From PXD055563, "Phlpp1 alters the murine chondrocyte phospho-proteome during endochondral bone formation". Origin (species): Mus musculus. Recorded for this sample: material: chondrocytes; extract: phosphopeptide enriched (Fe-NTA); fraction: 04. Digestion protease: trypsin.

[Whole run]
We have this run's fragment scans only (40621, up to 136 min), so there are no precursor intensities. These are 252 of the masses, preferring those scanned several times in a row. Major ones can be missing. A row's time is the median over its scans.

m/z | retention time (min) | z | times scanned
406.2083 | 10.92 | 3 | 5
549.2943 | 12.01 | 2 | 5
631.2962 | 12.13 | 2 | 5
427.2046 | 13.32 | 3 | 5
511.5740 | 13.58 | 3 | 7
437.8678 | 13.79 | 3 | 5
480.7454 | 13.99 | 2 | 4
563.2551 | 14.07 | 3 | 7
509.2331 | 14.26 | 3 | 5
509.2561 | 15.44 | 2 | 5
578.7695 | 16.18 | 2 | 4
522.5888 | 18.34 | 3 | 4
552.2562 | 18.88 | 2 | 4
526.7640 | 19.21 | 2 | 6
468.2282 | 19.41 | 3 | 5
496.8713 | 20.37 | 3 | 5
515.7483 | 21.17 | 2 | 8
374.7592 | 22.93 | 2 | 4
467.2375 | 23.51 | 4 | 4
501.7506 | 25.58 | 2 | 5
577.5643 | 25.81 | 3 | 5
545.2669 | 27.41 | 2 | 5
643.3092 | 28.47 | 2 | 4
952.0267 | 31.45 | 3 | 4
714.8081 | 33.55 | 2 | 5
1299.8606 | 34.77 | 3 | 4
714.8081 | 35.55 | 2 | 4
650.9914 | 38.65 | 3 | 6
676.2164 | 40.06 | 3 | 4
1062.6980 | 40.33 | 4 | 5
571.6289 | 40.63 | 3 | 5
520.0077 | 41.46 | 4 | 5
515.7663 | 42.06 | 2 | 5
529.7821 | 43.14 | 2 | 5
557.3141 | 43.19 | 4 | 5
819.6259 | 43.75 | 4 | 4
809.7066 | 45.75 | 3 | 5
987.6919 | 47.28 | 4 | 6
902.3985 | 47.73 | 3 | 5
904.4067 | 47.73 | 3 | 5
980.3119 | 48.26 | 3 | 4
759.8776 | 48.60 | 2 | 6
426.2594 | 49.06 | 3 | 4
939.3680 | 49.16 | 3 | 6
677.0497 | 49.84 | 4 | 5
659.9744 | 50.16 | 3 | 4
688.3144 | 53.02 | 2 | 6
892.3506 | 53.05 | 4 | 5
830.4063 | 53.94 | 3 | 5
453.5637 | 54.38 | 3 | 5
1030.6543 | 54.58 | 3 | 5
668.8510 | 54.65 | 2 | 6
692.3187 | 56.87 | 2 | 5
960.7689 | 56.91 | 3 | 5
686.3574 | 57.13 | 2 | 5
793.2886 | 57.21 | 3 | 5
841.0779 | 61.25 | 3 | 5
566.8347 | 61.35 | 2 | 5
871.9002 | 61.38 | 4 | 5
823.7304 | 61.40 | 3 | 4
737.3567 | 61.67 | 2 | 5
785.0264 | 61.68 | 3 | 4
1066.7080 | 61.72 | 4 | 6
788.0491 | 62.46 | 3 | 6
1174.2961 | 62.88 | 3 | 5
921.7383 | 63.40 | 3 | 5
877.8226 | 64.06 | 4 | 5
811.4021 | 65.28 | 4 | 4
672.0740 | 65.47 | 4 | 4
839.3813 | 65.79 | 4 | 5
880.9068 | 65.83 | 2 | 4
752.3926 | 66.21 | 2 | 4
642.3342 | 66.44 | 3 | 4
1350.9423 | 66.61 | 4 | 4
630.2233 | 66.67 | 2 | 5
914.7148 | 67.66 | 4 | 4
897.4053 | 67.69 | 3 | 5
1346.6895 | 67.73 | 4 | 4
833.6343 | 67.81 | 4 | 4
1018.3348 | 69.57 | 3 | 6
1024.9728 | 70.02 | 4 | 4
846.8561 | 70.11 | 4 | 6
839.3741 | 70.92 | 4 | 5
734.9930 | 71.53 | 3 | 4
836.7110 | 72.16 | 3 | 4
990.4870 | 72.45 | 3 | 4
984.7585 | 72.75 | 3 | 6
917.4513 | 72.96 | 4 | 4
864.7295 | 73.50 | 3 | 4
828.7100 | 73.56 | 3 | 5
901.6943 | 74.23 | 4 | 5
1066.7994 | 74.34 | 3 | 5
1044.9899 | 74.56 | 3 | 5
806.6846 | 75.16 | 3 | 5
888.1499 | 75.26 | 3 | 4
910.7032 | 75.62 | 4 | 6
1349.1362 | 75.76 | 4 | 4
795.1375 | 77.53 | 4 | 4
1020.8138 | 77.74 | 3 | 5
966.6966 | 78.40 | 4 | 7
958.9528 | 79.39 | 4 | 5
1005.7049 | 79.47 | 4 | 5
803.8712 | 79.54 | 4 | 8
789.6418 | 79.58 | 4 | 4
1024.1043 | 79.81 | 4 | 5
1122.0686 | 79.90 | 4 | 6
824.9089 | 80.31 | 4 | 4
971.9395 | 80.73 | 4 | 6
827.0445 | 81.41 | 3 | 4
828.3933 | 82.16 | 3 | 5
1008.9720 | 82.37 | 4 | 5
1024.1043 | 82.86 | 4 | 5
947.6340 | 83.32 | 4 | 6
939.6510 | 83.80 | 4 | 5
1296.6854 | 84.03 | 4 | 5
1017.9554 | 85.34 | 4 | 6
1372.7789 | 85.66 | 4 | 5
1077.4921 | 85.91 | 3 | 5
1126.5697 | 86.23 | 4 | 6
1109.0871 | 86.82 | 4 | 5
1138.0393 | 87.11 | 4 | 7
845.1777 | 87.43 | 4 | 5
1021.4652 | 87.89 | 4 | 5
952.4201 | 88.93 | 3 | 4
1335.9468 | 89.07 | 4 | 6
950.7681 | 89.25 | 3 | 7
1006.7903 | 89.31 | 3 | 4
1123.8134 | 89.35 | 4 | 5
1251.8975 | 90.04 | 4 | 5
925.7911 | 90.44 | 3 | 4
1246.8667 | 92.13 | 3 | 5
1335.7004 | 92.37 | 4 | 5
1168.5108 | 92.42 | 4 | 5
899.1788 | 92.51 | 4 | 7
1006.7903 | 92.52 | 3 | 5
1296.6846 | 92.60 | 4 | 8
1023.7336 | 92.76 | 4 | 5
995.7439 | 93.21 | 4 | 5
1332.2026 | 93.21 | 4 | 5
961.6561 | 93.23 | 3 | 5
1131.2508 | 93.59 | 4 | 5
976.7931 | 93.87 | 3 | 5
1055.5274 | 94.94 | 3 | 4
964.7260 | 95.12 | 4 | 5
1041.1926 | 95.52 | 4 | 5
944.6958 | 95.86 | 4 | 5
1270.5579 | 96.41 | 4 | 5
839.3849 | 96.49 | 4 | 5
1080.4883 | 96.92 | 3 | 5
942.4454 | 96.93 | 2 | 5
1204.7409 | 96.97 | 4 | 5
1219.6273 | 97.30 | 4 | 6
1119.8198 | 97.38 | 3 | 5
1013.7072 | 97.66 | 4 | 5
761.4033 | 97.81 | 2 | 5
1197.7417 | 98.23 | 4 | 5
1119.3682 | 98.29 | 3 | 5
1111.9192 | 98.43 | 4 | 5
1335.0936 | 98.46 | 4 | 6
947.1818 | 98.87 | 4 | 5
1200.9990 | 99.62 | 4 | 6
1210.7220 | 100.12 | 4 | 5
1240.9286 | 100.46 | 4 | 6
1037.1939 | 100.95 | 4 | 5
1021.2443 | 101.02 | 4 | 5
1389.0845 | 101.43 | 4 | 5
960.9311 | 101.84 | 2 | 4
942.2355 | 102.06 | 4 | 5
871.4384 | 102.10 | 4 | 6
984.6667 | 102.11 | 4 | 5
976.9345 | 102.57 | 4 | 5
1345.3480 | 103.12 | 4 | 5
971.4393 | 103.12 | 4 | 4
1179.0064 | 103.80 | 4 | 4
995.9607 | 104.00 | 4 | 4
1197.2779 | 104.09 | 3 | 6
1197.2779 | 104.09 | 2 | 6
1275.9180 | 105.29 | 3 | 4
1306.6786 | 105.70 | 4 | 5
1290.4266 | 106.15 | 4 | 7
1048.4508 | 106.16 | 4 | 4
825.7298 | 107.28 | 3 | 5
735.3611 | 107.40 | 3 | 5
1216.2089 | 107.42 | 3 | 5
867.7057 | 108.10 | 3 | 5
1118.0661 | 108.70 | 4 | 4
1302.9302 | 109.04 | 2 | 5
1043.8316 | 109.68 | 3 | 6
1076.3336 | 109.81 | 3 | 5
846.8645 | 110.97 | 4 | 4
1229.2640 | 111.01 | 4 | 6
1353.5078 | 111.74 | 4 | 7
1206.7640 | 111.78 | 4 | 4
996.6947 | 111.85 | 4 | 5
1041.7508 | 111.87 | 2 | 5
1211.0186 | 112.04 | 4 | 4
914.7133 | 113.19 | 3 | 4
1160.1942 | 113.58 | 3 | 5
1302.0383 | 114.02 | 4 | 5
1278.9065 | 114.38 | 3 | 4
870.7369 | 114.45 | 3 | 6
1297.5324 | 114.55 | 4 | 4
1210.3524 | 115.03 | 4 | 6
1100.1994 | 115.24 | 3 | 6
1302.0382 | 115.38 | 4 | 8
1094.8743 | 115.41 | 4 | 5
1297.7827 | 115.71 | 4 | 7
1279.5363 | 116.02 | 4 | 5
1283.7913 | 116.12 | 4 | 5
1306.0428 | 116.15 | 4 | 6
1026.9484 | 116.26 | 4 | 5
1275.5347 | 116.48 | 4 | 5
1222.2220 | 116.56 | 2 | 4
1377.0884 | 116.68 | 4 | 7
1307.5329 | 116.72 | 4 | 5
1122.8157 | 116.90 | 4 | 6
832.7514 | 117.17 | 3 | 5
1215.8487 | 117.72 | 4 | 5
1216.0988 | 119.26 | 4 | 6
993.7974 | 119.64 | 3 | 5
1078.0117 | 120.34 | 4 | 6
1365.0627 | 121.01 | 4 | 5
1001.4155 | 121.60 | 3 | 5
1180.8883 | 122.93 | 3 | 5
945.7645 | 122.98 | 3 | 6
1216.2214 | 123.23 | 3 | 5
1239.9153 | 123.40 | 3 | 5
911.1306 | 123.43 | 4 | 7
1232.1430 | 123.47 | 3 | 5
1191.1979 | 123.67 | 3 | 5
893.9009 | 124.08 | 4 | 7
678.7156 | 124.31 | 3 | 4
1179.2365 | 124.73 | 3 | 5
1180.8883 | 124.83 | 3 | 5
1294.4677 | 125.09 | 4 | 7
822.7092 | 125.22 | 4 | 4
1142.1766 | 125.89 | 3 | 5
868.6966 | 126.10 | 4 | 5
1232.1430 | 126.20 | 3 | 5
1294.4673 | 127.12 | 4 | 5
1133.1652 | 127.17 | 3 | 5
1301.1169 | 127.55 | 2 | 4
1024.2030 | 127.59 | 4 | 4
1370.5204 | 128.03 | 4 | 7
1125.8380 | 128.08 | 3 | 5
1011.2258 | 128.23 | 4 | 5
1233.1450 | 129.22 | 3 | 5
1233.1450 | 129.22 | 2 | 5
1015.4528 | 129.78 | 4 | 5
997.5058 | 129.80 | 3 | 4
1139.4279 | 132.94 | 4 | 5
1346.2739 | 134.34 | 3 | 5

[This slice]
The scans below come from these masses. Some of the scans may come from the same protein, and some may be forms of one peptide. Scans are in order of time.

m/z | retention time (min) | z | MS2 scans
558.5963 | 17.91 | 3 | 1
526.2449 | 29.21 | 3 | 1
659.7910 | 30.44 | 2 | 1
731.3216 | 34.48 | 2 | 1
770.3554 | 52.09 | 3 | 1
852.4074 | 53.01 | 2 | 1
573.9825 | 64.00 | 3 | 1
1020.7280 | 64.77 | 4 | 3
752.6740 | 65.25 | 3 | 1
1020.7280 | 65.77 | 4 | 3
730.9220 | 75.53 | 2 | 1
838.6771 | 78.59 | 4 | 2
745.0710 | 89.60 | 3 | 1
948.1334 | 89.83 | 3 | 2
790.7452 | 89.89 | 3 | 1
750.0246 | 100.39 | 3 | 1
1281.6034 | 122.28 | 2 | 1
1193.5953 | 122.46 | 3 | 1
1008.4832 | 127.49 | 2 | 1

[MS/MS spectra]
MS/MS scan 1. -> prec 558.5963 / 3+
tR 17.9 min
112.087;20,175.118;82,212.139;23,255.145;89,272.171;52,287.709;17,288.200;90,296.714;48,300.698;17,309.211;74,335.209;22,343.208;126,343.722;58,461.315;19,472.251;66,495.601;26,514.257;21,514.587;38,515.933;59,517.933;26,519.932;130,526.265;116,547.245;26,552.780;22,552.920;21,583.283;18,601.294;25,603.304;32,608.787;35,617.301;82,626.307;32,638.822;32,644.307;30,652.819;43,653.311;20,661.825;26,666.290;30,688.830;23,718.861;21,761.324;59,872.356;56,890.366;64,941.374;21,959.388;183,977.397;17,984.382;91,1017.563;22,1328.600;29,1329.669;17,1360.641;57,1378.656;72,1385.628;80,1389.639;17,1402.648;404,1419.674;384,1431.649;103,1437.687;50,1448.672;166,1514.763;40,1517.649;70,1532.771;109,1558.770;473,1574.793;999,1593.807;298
Suggested sequence: (+304.21)-RRS(+79.97)EC(+57.02)EEAPR
Chance of being right: 99%
Marked peaks: 112.087 is Imm-R-NH3; 175.118 is y1; 255.145 is y2-NH3; 272.171 is y2; 300.698 is b2-NH3^2+; 309.211 is b2^2+; 343.208 is y3; 343.722 is b3-H3PO4^2+; 461.315 is b1; 472.251 is y4; 552.780 is b6-H3PO4^2+; 552.920 is precursor-NH3^3+; 583.283 is y5-H2O; 601.294 is y5; 617.301 is b7-H3PO4^2+; 652.819 is b8-H3PO4^2+; 666.290 is b7^2+; 761.324 is y6; 872.356 is y7-H2O; 890.366 is y7; 959.388 is y8-H3PO4

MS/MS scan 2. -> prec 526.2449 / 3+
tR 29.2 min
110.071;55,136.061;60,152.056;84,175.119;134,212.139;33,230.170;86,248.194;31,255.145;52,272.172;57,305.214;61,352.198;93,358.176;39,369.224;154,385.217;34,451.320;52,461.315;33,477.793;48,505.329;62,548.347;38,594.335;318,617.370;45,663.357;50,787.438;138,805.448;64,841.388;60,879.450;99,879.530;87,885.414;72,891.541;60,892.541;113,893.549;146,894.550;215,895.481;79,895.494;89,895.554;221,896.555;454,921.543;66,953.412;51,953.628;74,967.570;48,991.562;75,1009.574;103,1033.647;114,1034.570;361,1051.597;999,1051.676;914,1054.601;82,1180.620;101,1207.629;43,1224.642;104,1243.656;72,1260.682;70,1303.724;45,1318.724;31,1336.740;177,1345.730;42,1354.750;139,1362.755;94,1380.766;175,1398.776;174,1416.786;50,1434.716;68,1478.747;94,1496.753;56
Suggested sequence: (+304.21)-SRS(+79.97)TS(+79.97)PQPPR
Chance of being right: 75%
Next best: (+304.21)-S(+79.97)RSTS(+79.97)PQPPR, 5%
Localization is not certain.
Marked peaks, assuming the first: 175.119 is y1; 255.145 is y2-NH3; 272.172 is y2; 305.214 is whole tag; 352.198 is y3-NH3; 358.176 is b3^2+; 369.224 is y3; 548.347 is b2; 594.335 is y5; 617.370 is b3-H3PO4; 663.357 is y6-H3PO4; 885.414 is b5-H3PO4

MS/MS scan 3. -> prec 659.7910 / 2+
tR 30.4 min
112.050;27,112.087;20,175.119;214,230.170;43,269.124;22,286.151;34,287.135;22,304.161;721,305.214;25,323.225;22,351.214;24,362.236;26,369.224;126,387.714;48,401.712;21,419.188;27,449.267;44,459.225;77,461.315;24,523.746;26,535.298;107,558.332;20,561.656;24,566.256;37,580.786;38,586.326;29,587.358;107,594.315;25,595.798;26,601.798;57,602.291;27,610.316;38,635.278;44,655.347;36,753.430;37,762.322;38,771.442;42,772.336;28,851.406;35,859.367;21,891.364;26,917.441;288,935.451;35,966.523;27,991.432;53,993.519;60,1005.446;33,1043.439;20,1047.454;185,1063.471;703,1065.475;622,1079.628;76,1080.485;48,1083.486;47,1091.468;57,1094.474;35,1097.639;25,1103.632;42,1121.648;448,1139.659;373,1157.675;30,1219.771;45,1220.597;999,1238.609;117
Suggested sequence: (+304.21)-GSHS(+79.97)FDER
Chance of being right: 99%
Marked peaks: 112.087 is Imm-R-NH3; 175.119 is y1; 286.151 is y2-H2O; 287.135 is y2-NH3; 304.161 is y2; 305.214 is whole tag; 362.236 is b1; 401.712 is b5-H3PO4^2+; 419.188 is y3; 449.267 is b2; 459.225 is b6-H3PO4^2+; 523.746 is b7-H3PO4^2+; 558.332 is a3; 566.256 is y4; 586.326 is b3; 635.278 is y5-H3PO4; 655.347 is b4-H3PO4; 772.336 is y6-H3PO4; 859.367 is y7-H3PO4; 917.441 is b6-H3PO4

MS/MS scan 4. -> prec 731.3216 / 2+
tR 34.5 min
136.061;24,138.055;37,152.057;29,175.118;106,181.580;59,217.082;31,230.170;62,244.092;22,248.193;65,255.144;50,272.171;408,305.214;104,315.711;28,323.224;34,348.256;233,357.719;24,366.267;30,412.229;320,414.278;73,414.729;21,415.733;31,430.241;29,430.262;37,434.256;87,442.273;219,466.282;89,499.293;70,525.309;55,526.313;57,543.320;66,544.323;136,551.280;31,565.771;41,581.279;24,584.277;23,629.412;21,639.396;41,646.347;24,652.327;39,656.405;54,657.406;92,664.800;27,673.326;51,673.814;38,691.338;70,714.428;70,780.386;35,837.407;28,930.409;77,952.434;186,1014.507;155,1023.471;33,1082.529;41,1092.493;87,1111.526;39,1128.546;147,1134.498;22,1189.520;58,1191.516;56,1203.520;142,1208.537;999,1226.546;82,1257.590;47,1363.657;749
Suggested sequence: (+304.21)-EMSQGDAS(+79.97)PR
Chance of being right: 99%
Marked peaks: 175.118 is y1; 244.092 is GDA internal; 255.144 is y2-NH3; 272.171 is y2; 305.214 is whole tag; 412.229 is y4-H3PO4; 434.256 is b1; 584.277 is y6-H3PO4; 652.327 is b3; 780.386 is b4; 837.407 is b5; 930.409 is y9-H3PO4; 952.434 is b6; 1023.471 is b7; 1092.493 is b8-H3PO4

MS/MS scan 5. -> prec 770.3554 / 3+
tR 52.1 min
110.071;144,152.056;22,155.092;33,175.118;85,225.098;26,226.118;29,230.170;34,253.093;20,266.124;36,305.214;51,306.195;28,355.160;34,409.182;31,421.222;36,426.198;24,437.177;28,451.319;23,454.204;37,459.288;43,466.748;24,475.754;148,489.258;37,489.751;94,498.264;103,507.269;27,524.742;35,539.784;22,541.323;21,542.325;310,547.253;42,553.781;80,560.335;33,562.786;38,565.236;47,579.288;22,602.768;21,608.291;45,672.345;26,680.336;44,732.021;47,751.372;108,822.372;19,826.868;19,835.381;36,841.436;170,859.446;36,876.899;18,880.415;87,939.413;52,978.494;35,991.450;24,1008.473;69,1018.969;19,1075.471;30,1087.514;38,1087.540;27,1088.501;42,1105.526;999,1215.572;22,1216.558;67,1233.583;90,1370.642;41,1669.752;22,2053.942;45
Suggested sequence: (+304.21)-PGT(+79.97)PSDHQPQEATQFER
Chance of being right: 98%
Marked peaks: 110.071 is Imm-H; 175.118 is y1; 225.098 is DH-CO internal; 226.118 is y3^2+; 253.093 is DH internal; 266.124 is HQ internal; 305.214 is whole tag; 355.160 is PQE internal; 426.198 is PQEA internal; 437.177 is PSDH internal; 459.288 is b2; 489.751 is b7-H3PO4^2+; 542.325 is b3-H3PO4; 553.781 is b8-H3PO4^2+; 565.236 is PSDHQ internal; 579.288 is y4; 602.768 is b8^2+; 608.291 is y10-H2O^2+; 680.336 is y5; 751.372 is y6; 826.868 is y14-NH3^2+; 835.381 is y14^2+; 841.436 is b6-H3PO4; 876.899 is y15-H3PO4^2+; 880.415 is y7; 939.413 is b6; 978.494 is b7-H3PO4; 991.450 is y8-NH3; 1008.473 is y8; 1087.514 is y9-H2O; 1088.501 is y9-NH3; 1105.526 is y9; 1215.572 is y10-H2O; 1216.558 is y10-NH3; 1233.583 is y10; 1370.642 is y11; 1669.752 is y14

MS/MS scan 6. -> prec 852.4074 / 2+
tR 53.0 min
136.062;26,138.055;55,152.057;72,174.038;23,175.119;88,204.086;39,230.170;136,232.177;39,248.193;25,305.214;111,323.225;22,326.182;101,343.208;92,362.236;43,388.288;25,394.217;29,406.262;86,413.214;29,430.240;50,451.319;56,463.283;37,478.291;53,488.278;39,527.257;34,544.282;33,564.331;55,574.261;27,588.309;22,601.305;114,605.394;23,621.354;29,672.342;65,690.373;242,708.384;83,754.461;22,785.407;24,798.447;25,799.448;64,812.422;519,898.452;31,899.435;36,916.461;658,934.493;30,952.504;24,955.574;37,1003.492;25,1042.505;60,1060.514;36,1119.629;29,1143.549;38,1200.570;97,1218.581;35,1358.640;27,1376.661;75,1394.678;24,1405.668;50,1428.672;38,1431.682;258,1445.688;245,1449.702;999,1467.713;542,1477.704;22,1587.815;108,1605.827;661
Suggested sequence: (+304.21)-TGTGS(+79.97)PFAGNSPAR
Chance of being right: 99%
Marked peaks: 175.119 is y1; 305.214 is whole tag; 326.182 is y3-NH3; 343.208 is y3; 406.262 is b1; 413.214 is y4-NH3; 430.240 is y4; 463.283 is b2; 527.257 is y5-NH3; 544.282 is y5; 564.331 is b3; 574.261 is PFAGNS internal; 601.305 is y6; 621.354 is b4; 672.342 is y7; 690.373 is b5-H3PO4; 898.452 is y9-H2O; 899.435 is y9-NH3; 916.461 is y9; 934.493 is b7-H3PO4; 1042.505 is y11-H3PO4; 1143.549 is y12-H3PO4; 1200.570 is y13-H3PO4

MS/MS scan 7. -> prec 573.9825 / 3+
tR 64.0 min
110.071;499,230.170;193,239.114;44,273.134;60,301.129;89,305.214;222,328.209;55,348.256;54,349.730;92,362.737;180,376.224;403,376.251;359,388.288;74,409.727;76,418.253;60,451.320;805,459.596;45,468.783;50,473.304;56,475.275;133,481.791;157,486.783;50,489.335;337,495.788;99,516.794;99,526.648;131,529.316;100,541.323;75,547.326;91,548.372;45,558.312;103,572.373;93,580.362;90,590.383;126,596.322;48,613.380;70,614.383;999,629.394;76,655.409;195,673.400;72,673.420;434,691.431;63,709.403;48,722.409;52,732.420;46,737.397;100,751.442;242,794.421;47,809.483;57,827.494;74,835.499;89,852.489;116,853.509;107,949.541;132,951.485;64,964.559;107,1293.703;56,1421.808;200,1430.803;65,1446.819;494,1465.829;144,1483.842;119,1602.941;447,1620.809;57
Suggested sequence: (+304.21)-ALTT(+79.97)PTHYK(+304.21)
Chance of being right: 99%
Marked peaks: 110.071 is Imm-H; 239.114 is TH internal; 273.134 is HY-CO internal; 301.129 is HY internal; 305.214 is whole tag; 348.256 is a1; 376.224 is y3^2+; 376.251 is b1; 451.320 is y1; 475.275 is y5^2+; 489.335 is b2; 516.794 is y6-H3PO4^2+; 541.323 is precursor-H3PO4^3+; 572.373 is b3-H2O; 590.383 is b3; 614.383 is y2; 673.420 is b4-H3PO4; 751.442 is y3; 852.489 is y4; 949.541 is y5; 951.485 is b6-H2O

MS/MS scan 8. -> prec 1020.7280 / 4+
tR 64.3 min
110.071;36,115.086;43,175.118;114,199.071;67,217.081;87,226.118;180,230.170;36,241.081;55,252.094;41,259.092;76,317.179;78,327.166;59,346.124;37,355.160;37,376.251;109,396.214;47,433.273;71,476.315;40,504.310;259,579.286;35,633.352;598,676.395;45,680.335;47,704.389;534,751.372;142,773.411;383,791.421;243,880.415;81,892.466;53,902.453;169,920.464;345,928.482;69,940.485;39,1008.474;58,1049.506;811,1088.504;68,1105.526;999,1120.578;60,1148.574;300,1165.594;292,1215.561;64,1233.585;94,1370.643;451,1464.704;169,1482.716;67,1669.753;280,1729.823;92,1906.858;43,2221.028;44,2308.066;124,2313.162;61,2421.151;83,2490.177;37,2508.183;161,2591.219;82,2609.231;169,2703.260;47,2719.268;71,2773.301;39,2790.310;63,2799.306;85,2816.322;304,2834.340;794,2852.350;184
Against scan 5, the neutral mass is about 1770.84 Da heavier. Shared peaks include scan 5's y5, y6, y7, y8, y9, y10, y11 and y14.
Suggested sequence: (+304.21)-AGAEASEEVPQTSLSSARPGT(+79.97)PSDHQPQEATQFER
Chance of being right: 70%
Next best: (+304.21)-AGAEASEEVPQTSLSS(+79.97)ARPGTPSDHQPQEATQFER, 15%; (+304.21)-AGAEASEEVPQTSLS(+79.97)SARPGTPSDHQPQEATQFER, 10%
Localization is not certain.
Marked peaks, assuming the first: 110.071 is Imm-H; 175.118 is y1; 199.071 is SE-H2O internal; 217.081 is SE internal; 226.118 is y3^2+; 241.081 is EE-H2O internal; 259.092 is EE internal; 327.166 is PQT internal; 346.124 is SEE internal; 355.160 is PQE internal; 376.251 is b1; 433.273 is b2; 476.315 is a3; 504.310 is b3; 579.286 is y4; 633.352 is b4; 676.395 is a5; 680.335 is y5; 704.389 is b5; 751.372 is y6; 773.411 is b6-H2O; 791.421 is b6; 880.415 is y7; 892.466 is a7; 902.453 is b7-H2O; 920.464 is b7; 1008.474 is y8; 1049.506 is b8; 1088.504 is y9-NH3; 1105.526 is y9; 1120.578 is a9; 1148.574 is b9; 1233.585 is y10; 1370.643 is y11; 1669.753 is y14; 1906.858 is y17-H3PO4; 2221.028 is y20-H3PO4; 2308.066 is y21-H3PO4; 2313.162 is b21-H3PO4; 2421.151 is y22-H3PO4; 2490.177 is b22-H2O; 2508.183 is b22; 2609.231 is y24-H3PO4; 2834.340 is y26-H3PO4

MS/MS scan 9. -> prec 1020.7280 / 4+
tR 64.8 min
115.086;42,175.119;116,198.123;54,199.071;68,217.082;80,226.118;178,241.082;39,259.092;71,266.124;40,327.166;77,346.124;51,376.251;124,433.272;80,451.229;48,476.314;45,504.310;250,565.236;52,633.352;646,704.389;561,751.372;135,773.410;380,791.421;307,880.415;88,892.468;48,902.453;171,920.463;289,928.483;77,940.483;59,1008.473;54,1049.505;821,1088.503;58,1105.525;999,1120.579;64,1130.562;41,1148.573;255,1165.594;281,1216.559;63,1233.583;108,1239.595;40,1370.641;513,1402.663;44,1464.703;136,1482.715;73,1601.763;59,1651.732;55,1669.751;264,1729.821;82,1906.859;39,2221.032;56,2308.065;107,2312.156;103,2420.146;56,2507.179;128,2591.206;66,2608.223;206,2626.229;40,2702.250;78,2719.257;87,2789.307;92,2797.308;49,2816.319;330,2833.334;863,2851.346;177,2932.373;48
Relative to scan 5, this peptide measures about 1770.84 Da heavier. Recurring here: that scan's y3^2+, y6, y7, y8, y9, y10, y11 and y14.
Suggested sequence: (+304.21)-AGAEASEEVPQTSLSSARPGT(+79.97)PSDHQPQEATQFER
Chance of being right: 50%
Next best: (+304.21)-AGAEASEEVPQTSLSS(+79.97)ARPGTPSDHQPQEATQFER, 20%; (+304.21)-AGAEASEEVPQTSLS(+79.97)SARPGTPSDHQPQEATQFER, 10%; (+304.21)-AGAEASEEVPQTS(+79.97)LSSARPGTPSDHQPQEATQFER, 10%
Localization is not certain.
Marked peaks, assuming the first: 175.119 is y1; 199.071 is SE-H2O internal; 217.082 is SE internal; 226.118 is y3^2+; 241.082 is EE-H2O internal; 259.092 is EE internal; 266.124 is HQ internal; 327.166 is PQT internal; 346.124 is SEE internal; 376.251 is b1; 433.272 is b2; 451.229 is y3; 476.314 is a3; 504.310 is b3; 565.236 is PSDHQ internal; 633.352 is b4; 704.389 is b5; 751.372 is y6; 773.410 is b6-H2O; 791.421 is b6; 880.415 is y7; 892.468 is a7; 902.453 is b7-H2O; 920.463 is b7; 1008.473 is y8; 1049.505 is b8; 1088.503 is y9-NH3; 1105.525 is y9; 1120.579 is a9; 1130.562 is b9-H2O; 1148.573 is b9; 1233.583 is y10; 1370.641 is y11; 1651.732 is y14-H2O; 1669.751 is y14; 1906.859 is y17-H3PO4; 2221.032 is y20-H3PO4; 2308.065 is y21-H3PO4

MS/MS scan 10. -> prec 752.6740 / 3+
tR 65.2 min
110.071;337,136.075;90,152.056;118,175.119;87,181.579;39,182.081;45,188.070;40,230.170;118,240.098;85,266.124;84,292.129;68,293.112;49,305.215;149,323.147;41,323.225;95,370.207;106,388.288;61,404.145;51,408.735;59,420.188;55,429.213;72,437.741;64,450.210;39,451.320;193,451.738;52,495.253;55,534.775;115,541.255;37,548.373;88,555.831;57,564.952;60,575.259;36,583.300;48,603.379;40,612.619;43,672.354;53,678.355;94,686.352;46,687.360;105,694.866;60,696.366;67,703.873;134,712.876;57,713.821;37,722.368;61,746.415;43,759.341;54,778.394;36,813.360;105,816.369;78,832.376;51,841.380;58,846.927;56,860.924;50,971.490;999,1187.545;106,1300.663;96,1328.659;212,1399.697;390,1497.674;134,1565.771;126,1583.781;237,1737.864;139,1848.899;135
Suggested sequence: (+304.21)-YRDYS(+79.97)PPYAPSHQQY
Chance of being right: 99%
Marked peaks: 110.071 is Imm-H; 136.075 is Imm-Y; 182.081 is y1; 266.124 is HQ internal; 292.129 is y2-H2O; 293.112 is y2-NH3; 305.215 is whole tag; 370.207 is b3^2+; 420.188 is y3-H2O; 429.213 is PPYA internal; 450.210 is PSHQ internal; 451.738 is b4^2+; 534.775 is b6-H3PO4^2+; 575.259 is y4; 583.300 is b7-H3PO4^2+; 713.821 is b8^2+; 759.341 is y6; 813.360 is y7-NH3; 832.376 is b11-H2O^2+; 841.380 is b11^2+; 860.924 is b12-H3PO4^2+; 971.490 is b5-H3PO4; 1187.545 is y10; 1328.659 is b8-H3PO4; 1399.697 is b9-H3PO4; 1497.674 is b9; 1583.781 is b11-H3PO4; 1848.899 is b13-H3PO4

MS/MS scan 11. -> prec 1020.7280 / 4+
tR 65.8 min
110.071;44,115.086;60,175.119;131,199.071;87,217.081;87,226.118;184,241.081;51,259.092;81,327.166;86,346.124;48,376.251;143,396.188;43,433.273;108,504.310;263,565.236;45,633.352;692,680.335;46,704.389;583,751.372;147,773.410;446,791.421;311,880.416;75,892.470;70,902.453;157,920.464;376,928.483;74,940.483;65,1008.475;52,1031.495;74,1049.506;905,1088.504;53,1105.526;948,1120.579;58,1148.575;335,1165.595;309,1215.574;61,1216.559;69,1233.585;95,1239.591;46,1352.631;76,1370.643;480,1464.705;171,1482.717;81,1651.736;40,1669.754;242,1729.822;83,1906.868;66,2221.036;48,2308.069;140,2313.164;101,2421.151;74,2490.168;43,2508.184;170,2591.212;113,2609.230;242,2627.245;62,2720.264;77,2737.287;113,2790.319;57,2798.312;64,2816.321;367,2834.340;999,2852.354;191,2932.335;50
Relative to scan 5, this peptide measures about 1770.84 Da heavier. Recurring here: scan 5's y5, y6, y7, y8, y9, y10, y11 and y14.
Suggested sequence: (+304.21)-AGAEASEEVPQTSLSSARPGT(+79.97)PSDHQPQEATQFER
Chance of being right: 75%
Next best: (+304.21)-AGAEASEEVPQTSLSS(+79.97)ARPGTPSDHQPQEATQFER, 10%; (+304.21)-AGAEASEEVPQTSLS(+79.97)SARPGTPSDHQPQEATQFER, 5%
Localization is not certain.
Marked peaks, assuming the first: 110.071 is Imm-H; 175.119 is y1; 199.071 is SE-H2O internal; 217.081 is SE internal; 226.118 is y3^2+; 241.081 is EE-H2O internal; 259.092 is EE internal; 327.166 is PQT internal; 346.124 is SEE internal; 376.251 is b1; 433.273 is b2; 504.310 is b3; 565.236 is PSDHQ internal; 633.352 is b4; 680.335 is y5; 704.389 is b5; 751.372 is y6; 773.410 is b6-H2O; 791.421 is b6; 880.416 is y7; 892.470 is a7; 902.453 is b7-H2O; 920.464 is b7; 1008.475 is y8; 1031.495 is b8-H2O; 1049.506 is b8; 1088.504 is y9-NH3; 1105.526 is y9; 1120.579 is a9; 1148.575 is b9; 1215.574 is y10-H2O; 1233.585 is y10; 1352.631 is y11-H2O; 1370.643 is y11; 1651.736 is y14-H2O; 1669.754 is y14; 1906.868 is y17-H3PO4; 2221.036 is y20-H3PO4; 2308.069 is y21-H3PO4; 2313.164 is b21-H3PO4; 2421.151 is y22-H3PO4; 2490.168 is b22-H2O; 2508.184 is b22; 2609.230 is y24-H3PO4; 2737.287 is y25-H3PO4; 2834.340 is y26-H3PO4; 2932.335 is y26

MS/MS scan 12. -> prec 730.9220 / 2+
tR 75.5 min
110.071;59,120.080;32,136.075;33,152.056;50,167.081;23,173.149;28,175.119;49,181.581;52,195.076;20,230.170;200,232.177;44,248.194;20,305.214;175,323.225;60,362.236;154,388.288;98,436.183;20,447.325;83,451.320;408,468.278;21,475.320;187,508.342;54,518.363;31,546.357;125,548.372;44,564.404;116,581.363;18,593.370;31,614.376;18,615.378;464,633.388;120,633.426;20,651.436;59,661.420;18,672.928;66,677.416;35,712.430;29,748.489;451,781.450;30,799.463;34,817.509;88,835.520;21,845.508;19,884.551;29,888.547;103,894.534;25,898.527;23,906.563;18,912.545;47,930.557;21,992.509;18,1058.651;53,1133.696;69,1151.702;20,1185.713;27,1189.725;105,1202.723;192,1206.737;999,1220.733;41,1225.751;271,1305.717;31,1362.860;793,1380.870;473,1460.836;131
Suggested sequence: (+304.21)-GLAS(+79.97)PSLK(+304.21)
Chance of being right: 99%
Marked peaks: 305.214 is whole tag; 362.236 is b1; 447.325 is a2; 451.320 is y1; 475.320 is b2; 518.363 is a3; 546.357 is b3; 564.404 is y2; 615.378 is b4-H3PO4; 633.426 is y3-H2O; 651.436 is y3; 712.430 is b5-H3PO4; 748.489 is y4; 799.463 is b6-H3PO4; 817.509 is y5-H3PO4; 888.547 is y6-H3PO4; 912.545 is b7-H3PO4; 992.509 is b7-H2O; 1460.836 is precursor

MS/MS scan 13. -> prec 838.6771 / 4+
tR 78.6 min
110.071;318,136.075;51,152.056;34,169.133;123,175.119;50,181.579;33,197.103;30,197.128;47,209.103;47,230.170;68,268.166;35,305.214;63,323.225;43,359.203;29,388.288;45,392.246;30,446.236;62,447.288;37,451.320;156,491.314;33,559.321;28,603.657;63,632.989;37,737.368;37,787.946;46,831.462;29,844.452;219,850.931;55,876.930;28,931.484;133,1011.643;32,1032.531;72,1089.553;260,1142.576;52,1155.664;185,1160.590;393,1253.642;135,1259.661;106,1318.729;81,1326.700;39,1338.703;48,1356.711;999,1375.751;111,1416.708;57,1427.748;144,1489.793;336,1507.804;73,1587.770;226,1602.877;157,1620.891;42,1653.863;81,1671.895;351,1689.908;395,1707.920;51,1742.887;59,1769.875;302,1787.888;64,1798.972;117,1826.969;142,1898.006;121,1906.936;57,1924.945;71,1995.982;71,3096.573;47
Suggested sequence: (+304.21)-SK(+304.21)S(+79.97)FDYGNLSHAPVAGTSPSTLSPSR
Chance of being right: 90%
Next best: (+304.21)-S(+79.97)K(+304.21)SFDYGNLSHAPVAGTSPSTLSPSR, 10%
Localization is not certain.
Marked peaks, assuming the first: 110.071 is Imm-H; 136.075 is Imm-Y; 169.133 is PV-CO internal; 175.119 is y1; 197.128 is PV internal; 209.103 is HA internal; 268.166 is APV internal; 305.214 is whole tag; 359.203 is y3; 392.246 is b1; 446.236 is y4; 447.288 is b3-H3PO4^2+; 559.321 is y5; 737.368 is b7^2+; 844.452 is y8; 850.931 is b9^2+; 931.484 is y9; 1032.531 is y10; 1089.553 is y11; 1142.576 is y12-H2O; 1155.664 is b5-H3PO4; 1160.590 is y12; 1253.642 is b5; 1259.661 is y13; 1318.729 is b6-H3PO4; 1338.703 is y14-H2O; 1356.711 is y14; 1375.751 is b7-H3PO4; 1416.708 is b6; 1427.748 is y15; 1489.793 is b8-H3PO4; 1587.770 is b8; 1602.877 is b9-H3PO4; 1689.908 is b10-H3PO4; 1769.875 is b10-H2O; 1787.888 is b10; 1826.969 is b11-H3PO4; 1898.006 is b12-H3PO4; 1906.936 is b11-H2O; 1924.945 is b11; 1995.982 is b12

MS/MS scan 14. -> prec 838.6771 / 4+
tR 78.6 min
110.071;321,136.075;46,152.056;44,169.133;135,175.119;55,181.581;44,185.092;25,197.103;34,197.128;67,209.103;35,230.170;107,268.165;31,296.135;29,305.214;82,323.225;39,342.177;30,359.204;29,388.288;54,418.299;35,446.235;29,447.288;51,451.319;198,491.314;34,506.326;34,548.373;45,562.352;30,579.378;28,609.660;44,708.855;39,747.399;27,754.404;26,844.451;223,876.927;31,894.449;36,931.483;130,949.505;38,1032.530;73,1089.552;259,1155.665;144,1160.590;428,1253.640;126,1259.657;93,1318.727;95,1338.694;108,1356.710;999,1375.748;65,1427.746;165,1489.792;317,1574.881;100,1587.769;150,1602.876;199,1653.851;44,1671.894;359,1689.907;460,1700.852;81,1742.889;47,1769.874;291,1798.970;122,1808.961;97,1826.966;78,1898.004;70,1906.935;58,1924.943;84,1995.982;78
Same precursor as scan 13 and at about the same time. A modification may sit on another residue here, which would move the fragments between the two sites. Recurring here: scan 13's y8, y9, y10, y11, y12, y13, y14 and y15.
Suggested sequence: (+304.21)-S(+79.97)K(+304.21)SFDYGNLSHAPVAGTSPSTLSPSR
Chance of being right: 50%
Next best: (+304.21)-SK(+304.21)S(+79.97)FDYGNLSHAPVAGTSPSTLSPSR, 45%
Localization is not certain.
Marked peaks, assuming the first: 110.071 is Imm-H; 136.075 is Imm-Y; 169.133 is PV-CO internal; 175.119 is y1; 185.092 is SP internal; 197.128 is PV internal; 209.103 is HA internal; 268.165 is APV internal; 296.135 is SHA internal; 305.214 is whole tag; 342.177 is y3-NH3; 359.204 is y3; 446.235 is y4; 447.288 is b3-H3PO4^2+; 708.855 is b6^2+; 747.399 is y7; 844.451 is y8; 894.449 is b10^2+; 931.483 is y9; 949.505 is b12-H3PO4^2+; 1032.530 is y10; 1089.552 is y11; 1155.665 is b5-H3PO4; 1160.590 is y12; 1253.640 is b5; 1259.657 is y13; 1318.727 is b6-H3PO4; 1338.694 is y14-H2O; 1356.710 is y14; 1375.748 is b7-H3PO4; 1427.746 is y15; 1489.792 is b8-H3PO4; 1587.769 is b8; 1602.876 is b9-H3PO4; 1689.907 is b10-H3PO4; 1700.852 is b9; 1769.874 is b10-H2O; 1826.966 is b11-H3PO4; 1898.004 is b12-H3PO4; 1906.935 is b11-H2O; 1924.943 is b11; 1995.982 is b12

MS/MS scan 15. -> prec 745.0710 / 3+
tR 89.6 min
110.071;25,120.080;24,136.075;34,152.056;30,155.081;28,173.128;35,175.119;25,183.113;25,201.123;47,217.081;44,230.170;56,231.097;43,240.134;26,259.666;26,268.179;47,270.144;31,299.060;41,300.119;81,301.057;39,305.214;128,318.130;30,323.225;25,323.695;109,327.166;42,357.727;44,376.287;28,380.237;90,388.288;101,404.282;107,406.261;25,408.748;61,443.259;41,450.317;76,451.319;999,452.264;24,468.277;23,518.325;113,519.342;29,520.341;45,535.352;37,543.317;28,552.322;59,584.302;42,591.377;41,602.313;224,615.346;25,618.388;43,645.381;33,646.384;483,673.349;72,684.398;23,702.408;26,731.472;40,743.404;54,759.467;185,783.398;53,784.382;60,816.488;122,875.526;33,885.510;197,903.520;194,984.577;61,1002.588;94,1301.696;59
Suggested sequence: (+304.21)-VNQIGSVTESLQAC(+47.98)K(+304.21)
Chance of being right: 70%
Next best: (+304.21)-VNQIGSVTESIQAC(+47.98)K(+304.21), 15%
Leucine and isoleucine cannot be told apart here.
Marked peaks, assuming the first: 173.128 is VT-CO internal; 183.113 is VT-H2O internal; 201.123 is VT internal; 217.081 is ES internal; 231.097 is TE internal; 300.119 is TES-H2O internal; 305.214 is whole tag; 318.130 is TES internal; 376.287 is a1; 404.282 is b1; 451.319 is y1; 518.325 is b2; 584.302 is y2-H2O; 602.313 is y2; 618.388 is a3; 646.384 is b3; 673.349 is y3; 731.472 is a4; 759.467 is b4; 783.398 is y4-H2O; 784.382 is y4-NH3; 816.488 is b5; 875.526 is a6; 885.510 is b6-H2O; 903.520 is b6; 984.577 is b7-H2O; 1002.588 is b7; 1301.696 is b10-H2O

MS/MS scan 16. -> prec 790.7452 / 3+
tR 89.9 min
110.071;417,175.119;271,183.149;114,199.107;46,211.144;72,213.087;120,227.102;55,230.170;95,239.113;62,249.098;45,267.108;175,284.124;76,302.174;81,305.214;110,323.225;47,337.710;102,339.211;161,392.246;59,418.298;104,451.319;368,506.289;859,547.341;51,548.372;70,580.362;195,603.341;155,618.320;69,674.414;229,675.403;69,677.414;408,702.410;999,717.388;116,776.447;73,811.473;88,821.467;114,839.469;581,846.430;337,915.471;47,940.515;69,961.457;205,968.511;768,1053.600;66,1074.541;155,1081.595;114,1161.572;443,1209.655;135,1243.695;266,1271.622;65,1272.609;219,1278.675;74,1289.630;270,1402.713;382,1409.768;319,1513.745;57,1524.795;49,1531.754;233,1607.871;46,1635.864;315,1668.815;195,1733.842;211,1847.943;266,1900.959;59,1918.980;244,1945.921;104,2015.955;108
Suggested sequence: (+304.21)-SNPVHEIQSLDEVTNLDR
Chance of being right: 99%
Marked peaks: 110.071 is Imm-H; 175.119 is y1; 239.113 is HE-CO internal; 249.098 is HE-H2O internal; 267.108 is HE internal; 305.214 is whole tag; 392.246 is b1; 506.289 is b2; 603.341 is b3; 618.320 is y5; 674.414 is a4; 702.410 is b4; 717.388 is y6; 811.473 is a5; 839.469 is b5; 846.430 is y7; 940.515 is a6; 961.457 is y8; 968.511 is b6; 1053.600 is a7; 1074.541 is y9; 1081.595 is b7; 1161.572 is y10; 1209.655 is b8; 1271.622 is y11-H2O; 1272.609 is y11-NH3; 1278.675 is b9-H2O; 1289.630 is y11; 1402.713 is y12; 1409.768 is b10; 1513.745 is y13-H2O; 1524.795 is b11; 1531.754 is y13; 1668.815 is y14

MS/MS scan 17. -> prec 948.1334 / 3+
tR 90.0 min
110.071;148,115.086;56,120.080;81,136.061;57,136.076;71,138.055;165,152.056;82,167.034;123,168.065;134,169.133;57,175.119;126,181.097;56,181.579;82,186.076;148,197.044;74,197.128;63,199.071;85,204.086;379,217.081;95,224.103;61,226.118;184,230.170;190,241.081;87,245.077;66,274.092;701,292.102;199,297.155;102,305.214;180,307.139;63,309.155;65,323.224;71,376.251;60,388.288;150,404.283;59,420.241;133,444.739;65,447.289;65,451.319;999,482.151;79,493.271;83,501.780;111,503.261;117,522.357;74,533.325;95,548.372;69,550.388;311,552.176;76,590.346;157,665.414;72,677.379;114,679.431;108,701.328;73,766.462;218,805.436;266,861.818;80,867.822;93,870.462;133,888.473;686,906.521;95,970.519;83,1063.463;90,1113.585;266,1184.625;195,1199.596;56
Suggested sequence: (+304.21)-DLGSQT(+79.97)PQALTFNDGM(+15.99)SEVK(+304.21)
Chance of being right: 99%
Marked peaks: 120.080 is Imm-F; 199.071 is SE-H2O internal; 217.081 is SE internal; 226.118 is PQ internal; 297.155 is PQA internal; 305.214 is whole tag; 420.241 is b1; 451.319 is y1; 533.325 is b2; 550.388 is y2; 590.346 is b3; 677.379 is b4; 679.431 is y3; 766.462 is y4; 805.436 is b5; 888.473 is b6-H3PO4; 906.521 is y6-CH4SO; 970.519 is y6; 1113.585 is b8-H3PO4; 1184.625 is b9-H3PO4; 1199.596 is y8

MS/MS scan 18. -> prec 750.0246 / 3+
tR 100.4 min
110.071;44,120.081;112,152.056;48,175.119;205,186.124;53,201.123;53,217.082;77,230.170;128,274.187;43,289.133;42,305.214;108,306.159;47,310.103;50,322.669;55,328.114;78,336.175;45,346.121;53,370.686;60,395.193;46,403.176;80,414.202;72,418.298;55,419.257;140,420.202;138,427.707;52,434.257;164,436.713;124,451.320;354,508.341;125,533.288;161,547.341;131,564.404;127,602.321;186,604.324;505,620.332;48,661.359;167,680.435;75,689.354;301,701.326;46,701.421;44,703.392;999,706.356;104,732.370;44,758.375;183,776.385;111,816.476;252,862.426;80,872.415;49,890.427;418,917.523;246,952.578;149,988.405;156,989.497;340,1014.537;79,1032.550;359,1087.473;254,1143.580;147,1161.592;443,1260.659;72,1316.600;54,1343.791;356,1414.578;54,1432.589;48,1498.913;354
Suggested sequence: (+304.21)-NNSS(+79.97)SNVEDTIVALNMR
Chance of being right: 70%
Next best: (+304.21)-NNSSS(+79.97)NVEDTIVALNMR, 15%; (+304.21)-NNS(+79.97)SSNVEDTIVALNMR, 10%
Localization is not certain.
Marked peaks, assuming the first: 175.119 is y1; 217.082 is DT internal; 289.133 is y2-NH3; 305.214 is whole tag; 306.159 is y2; 328.114 is EDT-H2O internal; 346.121 is EDT internal; 403.176 is y3-NH3; 419.257 is b1; 420.202 is y3; 533.288 is y4; 602.321 is b3-H2O; 604.324 is y5; 620.332 is b3; 689.354 is b4-H3PO4; 703.392 is y6; 776.385 is b5-H3PO4; 816.476 is y7; 890.427 is b6-H3PO4; 917.523 is y8; 988.405 is b6; 989.497 is b7-H3PO4; 1014.537 is y9-H2O; 1032.550 is y9; 1087.473 is b7; 1143.580 is y10-H2O; 1161.592 is y10; 1260.659 is y11; 1414.578 is b10-H2O; 1432.589 is b10

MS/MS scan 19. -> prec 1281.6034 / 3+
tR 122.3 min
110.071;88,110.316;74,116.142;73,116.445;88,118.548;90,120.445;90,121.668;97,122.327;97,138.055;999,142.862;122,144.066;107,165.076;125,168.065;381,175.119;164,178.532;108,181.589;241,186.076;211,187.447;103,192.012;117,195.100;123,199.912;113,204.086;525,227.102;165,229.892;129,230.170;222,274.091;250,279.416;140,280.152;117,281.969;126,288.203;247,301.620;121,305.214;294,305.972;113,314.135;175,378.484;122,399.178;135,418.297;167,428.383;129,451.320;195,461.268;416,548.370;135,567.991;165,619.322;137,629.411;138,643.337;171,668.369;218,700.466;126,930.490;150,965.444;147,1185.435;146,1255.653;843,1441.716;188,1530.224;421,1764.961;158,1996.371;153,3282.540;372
Suggested sequence: no confident match

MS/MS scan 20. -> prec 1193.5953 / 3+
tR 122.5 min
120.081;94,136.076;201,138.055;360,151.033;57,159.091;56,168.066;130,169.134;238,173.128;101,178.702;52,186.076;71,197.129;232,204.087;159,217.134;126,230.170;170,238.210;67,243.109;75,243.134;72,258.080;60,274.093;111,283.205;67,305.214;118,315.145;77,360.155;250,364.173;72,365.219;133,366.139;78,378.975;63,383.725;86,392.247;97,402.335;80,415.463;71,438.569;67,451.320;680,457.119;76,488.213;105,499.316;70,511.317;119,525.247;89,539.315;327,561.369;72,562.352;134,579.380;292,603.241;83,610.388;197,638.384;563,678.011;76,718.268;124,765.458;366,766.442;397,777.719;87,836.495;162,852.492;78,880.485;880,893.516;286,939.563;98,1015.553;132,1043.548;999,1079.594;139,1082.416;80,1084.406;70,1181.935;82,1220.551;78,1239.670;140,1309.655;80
Suggested sequence: (+304.21)-SFVQNYPVVSIEDPFDQDDWGAWQK(+304.21)
Chance of being right: 99%
Marked peaks: 120.081 is Imm-F; 136.076 is Imm-Y; 159.091 is Imm-W; 169.134 is PV-CO internal; 197.129 is PV internal; 243.109 is QN internal; 243.134 is IE internal; 305.214 is whole tag; 315.145 is WQ internal; 360.155 is DPF internal; 392.247 is b1; 451.320 is y1; 488.213 is PFDQ internal; 511.317 is a2; 539.315 is b2; 561.369 is y2-H2O; 562.352 is y2-NH3; 579.380 is y2; 603.241 is PFDQD internal; 610.388 is a3; 638.384 is b3; 718.268 is PFDQDD internal; 765.458 is y3; 766.442 is b4; 836.495 is y4; 852.492 is a5; 880.485 is b5; 893.516 is y5; 1015.553 is a6; 1043.548 is b6; 1079.594 is y6; 1239.670 is b8; 1309.655 is y8

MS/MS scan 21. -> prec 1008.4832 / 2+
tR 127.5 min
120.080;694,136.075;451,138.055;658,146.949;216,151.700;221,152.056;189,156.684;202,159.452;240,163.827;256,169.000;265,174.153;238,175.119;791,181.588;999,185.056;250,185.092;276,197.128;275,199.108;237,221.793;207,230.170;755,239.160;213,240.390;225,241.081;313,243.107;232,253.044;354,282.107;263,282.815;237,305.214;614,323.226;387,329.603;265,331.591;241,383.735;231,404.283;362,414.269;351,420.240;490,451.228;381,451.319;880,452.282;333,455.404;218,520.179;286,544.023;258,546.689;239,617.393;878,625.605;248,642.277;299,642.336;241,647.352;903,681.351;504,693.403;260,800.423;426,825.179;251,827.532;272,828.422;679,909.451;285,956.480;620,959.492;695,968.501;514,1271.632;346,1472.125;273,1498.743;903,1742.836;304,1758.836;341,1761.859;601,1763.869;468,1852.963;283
Suggested sequence: (+304.21)-DNFFQVFS(+79.97)PVFER
Chance of being right: 99%
Marked peaks: 120.080 is Imm-F; 175.119 is y1; 305.214 is whole tag; 420.240 is b1; 451.228 is y3; 647.352 is y5; 681.351 is b3; 800.423 is a4; 828.422 is b4; 956.480 is b5; 959.492 is precursor-H3PO4^2+; 1271.632 is b8-H3PO4; 1498.743 is y12-H3PO4

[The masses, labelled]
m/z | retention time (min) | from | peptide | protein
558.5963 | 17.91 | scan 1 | (+304.21)-RRS(+79.97)EC(+57.02)EEAPR | Kdm2b
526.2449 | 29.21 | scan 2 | (+304.21)-SRS(+79.97)TS(+79.97)PQPPR (uncertain) | Hivep2, if the peptide is right
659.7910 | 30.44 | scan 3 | (+304.21)-GSHS(+79.97)FDER | Hivep2
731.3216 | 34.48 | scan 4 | (+304.21)-EMSQGDAS(+79.97)PR | Hivep2
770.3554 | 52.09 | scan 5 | (+304.21)-PGT(+79.97)PSDHQPQEATQFER | Gigyf2
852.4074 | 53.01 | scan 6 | (+304.21)-TGTGS(+79.97)PFAGNSPAR | Zc3h4
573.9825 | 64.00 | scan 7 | (+304.21)-ALTT(+79.97)PTHYK(+304.21) | Nup98
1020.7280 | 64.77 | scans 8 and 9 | (+304.21)-AGAEASEEVPQTSLSSARPGT(+79.97)PSDHQPQEATQFER (site uncertain) | Gigyf2
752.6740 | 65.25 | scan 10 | (+304.21)-YRDYS(+79.97)PPYAPSHQQY | Zc3h4
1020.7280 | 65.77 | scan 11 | (+304.21)-AGAEASEEVPQTSLSSARPGT(+79.97)PSDHQPQEATQFER (site uncertain) | Gigyf2
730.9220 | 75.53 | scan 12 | (+304.21)-GLAS(+79.97)PSLK(+304.21) | Hivep2
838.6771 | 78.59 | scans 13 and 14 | (+304.21)-SK(+304.21)S(+79.97)FDYGNLSHAPVAGTSPSTLSPSR (site uncertain) | Hivep2
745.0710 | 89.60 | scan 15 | (+304.21)-VNQIGSVTESLQAC(+47.98)K(+304.21) (I or L uncertain) | Eno1 (or a close relative)
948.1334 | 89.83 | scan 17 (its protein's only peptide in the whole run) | (+304.21)-DLGSQT(+79.97)PQALTFNDGM(+15.99)SEVK(+304.21) | Zbtb14 (rests on one peptide)
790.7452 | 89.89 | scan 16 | (+304.21)-SNPVHEIQSLDEVTNLDR | Erp44
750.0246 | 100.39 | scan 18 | (+304.21)-NNSS(+79.97)SNVEDTIVALNMR (site uncertain) | Nup98
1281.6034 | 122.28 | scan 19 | unknown | -
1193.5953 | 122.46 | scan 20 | (+304.21)-SFVQNYPVVSIEDPFDQDDWGAWQK(+304.21) | Eno1
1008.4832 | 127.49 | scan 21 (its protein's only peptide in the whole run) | (+304.21)-DNFFQVFS(+79.97)PVFER | Dnajc2 (rests on one peptide)

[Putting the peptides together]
- Scans 3, 4, 12, 13 and 14: 4 peptides of Transcription factor HIVEP2 (Hivep2, Q3UHF7). These scans cover residues 562-569, 617-624, 1040-1065 and 2083-2092 of its 2430 residues. Scan 2 may belong here too.
- Scans 5, 8, 9 and 11: 2 peptides of GRB10 interacting GYF protein 2 (Gigyf2, G3UYG6). These scans cover residues 357-391 of its 1285 residues.
- Scans 6 and 10: 2 peptides of Zinc finger CCCH domain-containing protein 4 (Zc3h4, Q6ZPZ3). These scans cover residues 155-169 and 1266-1279 of its 1304 residues.
- Scans 7 and 18: 2 peptides of Nuclear pore complex protein Nup98-Nup96 (Nup98, Q6PFD9). These scans cover residues 543-551 and 678-694 of its 1816 residues.
- Scans 15 and 20: 2 peptides of Alpha-enolase (Eno1, P17182). These scans cover residues 282-306 and 344-358 of its 434 residues. 1 of the peptides could also come from a close relative.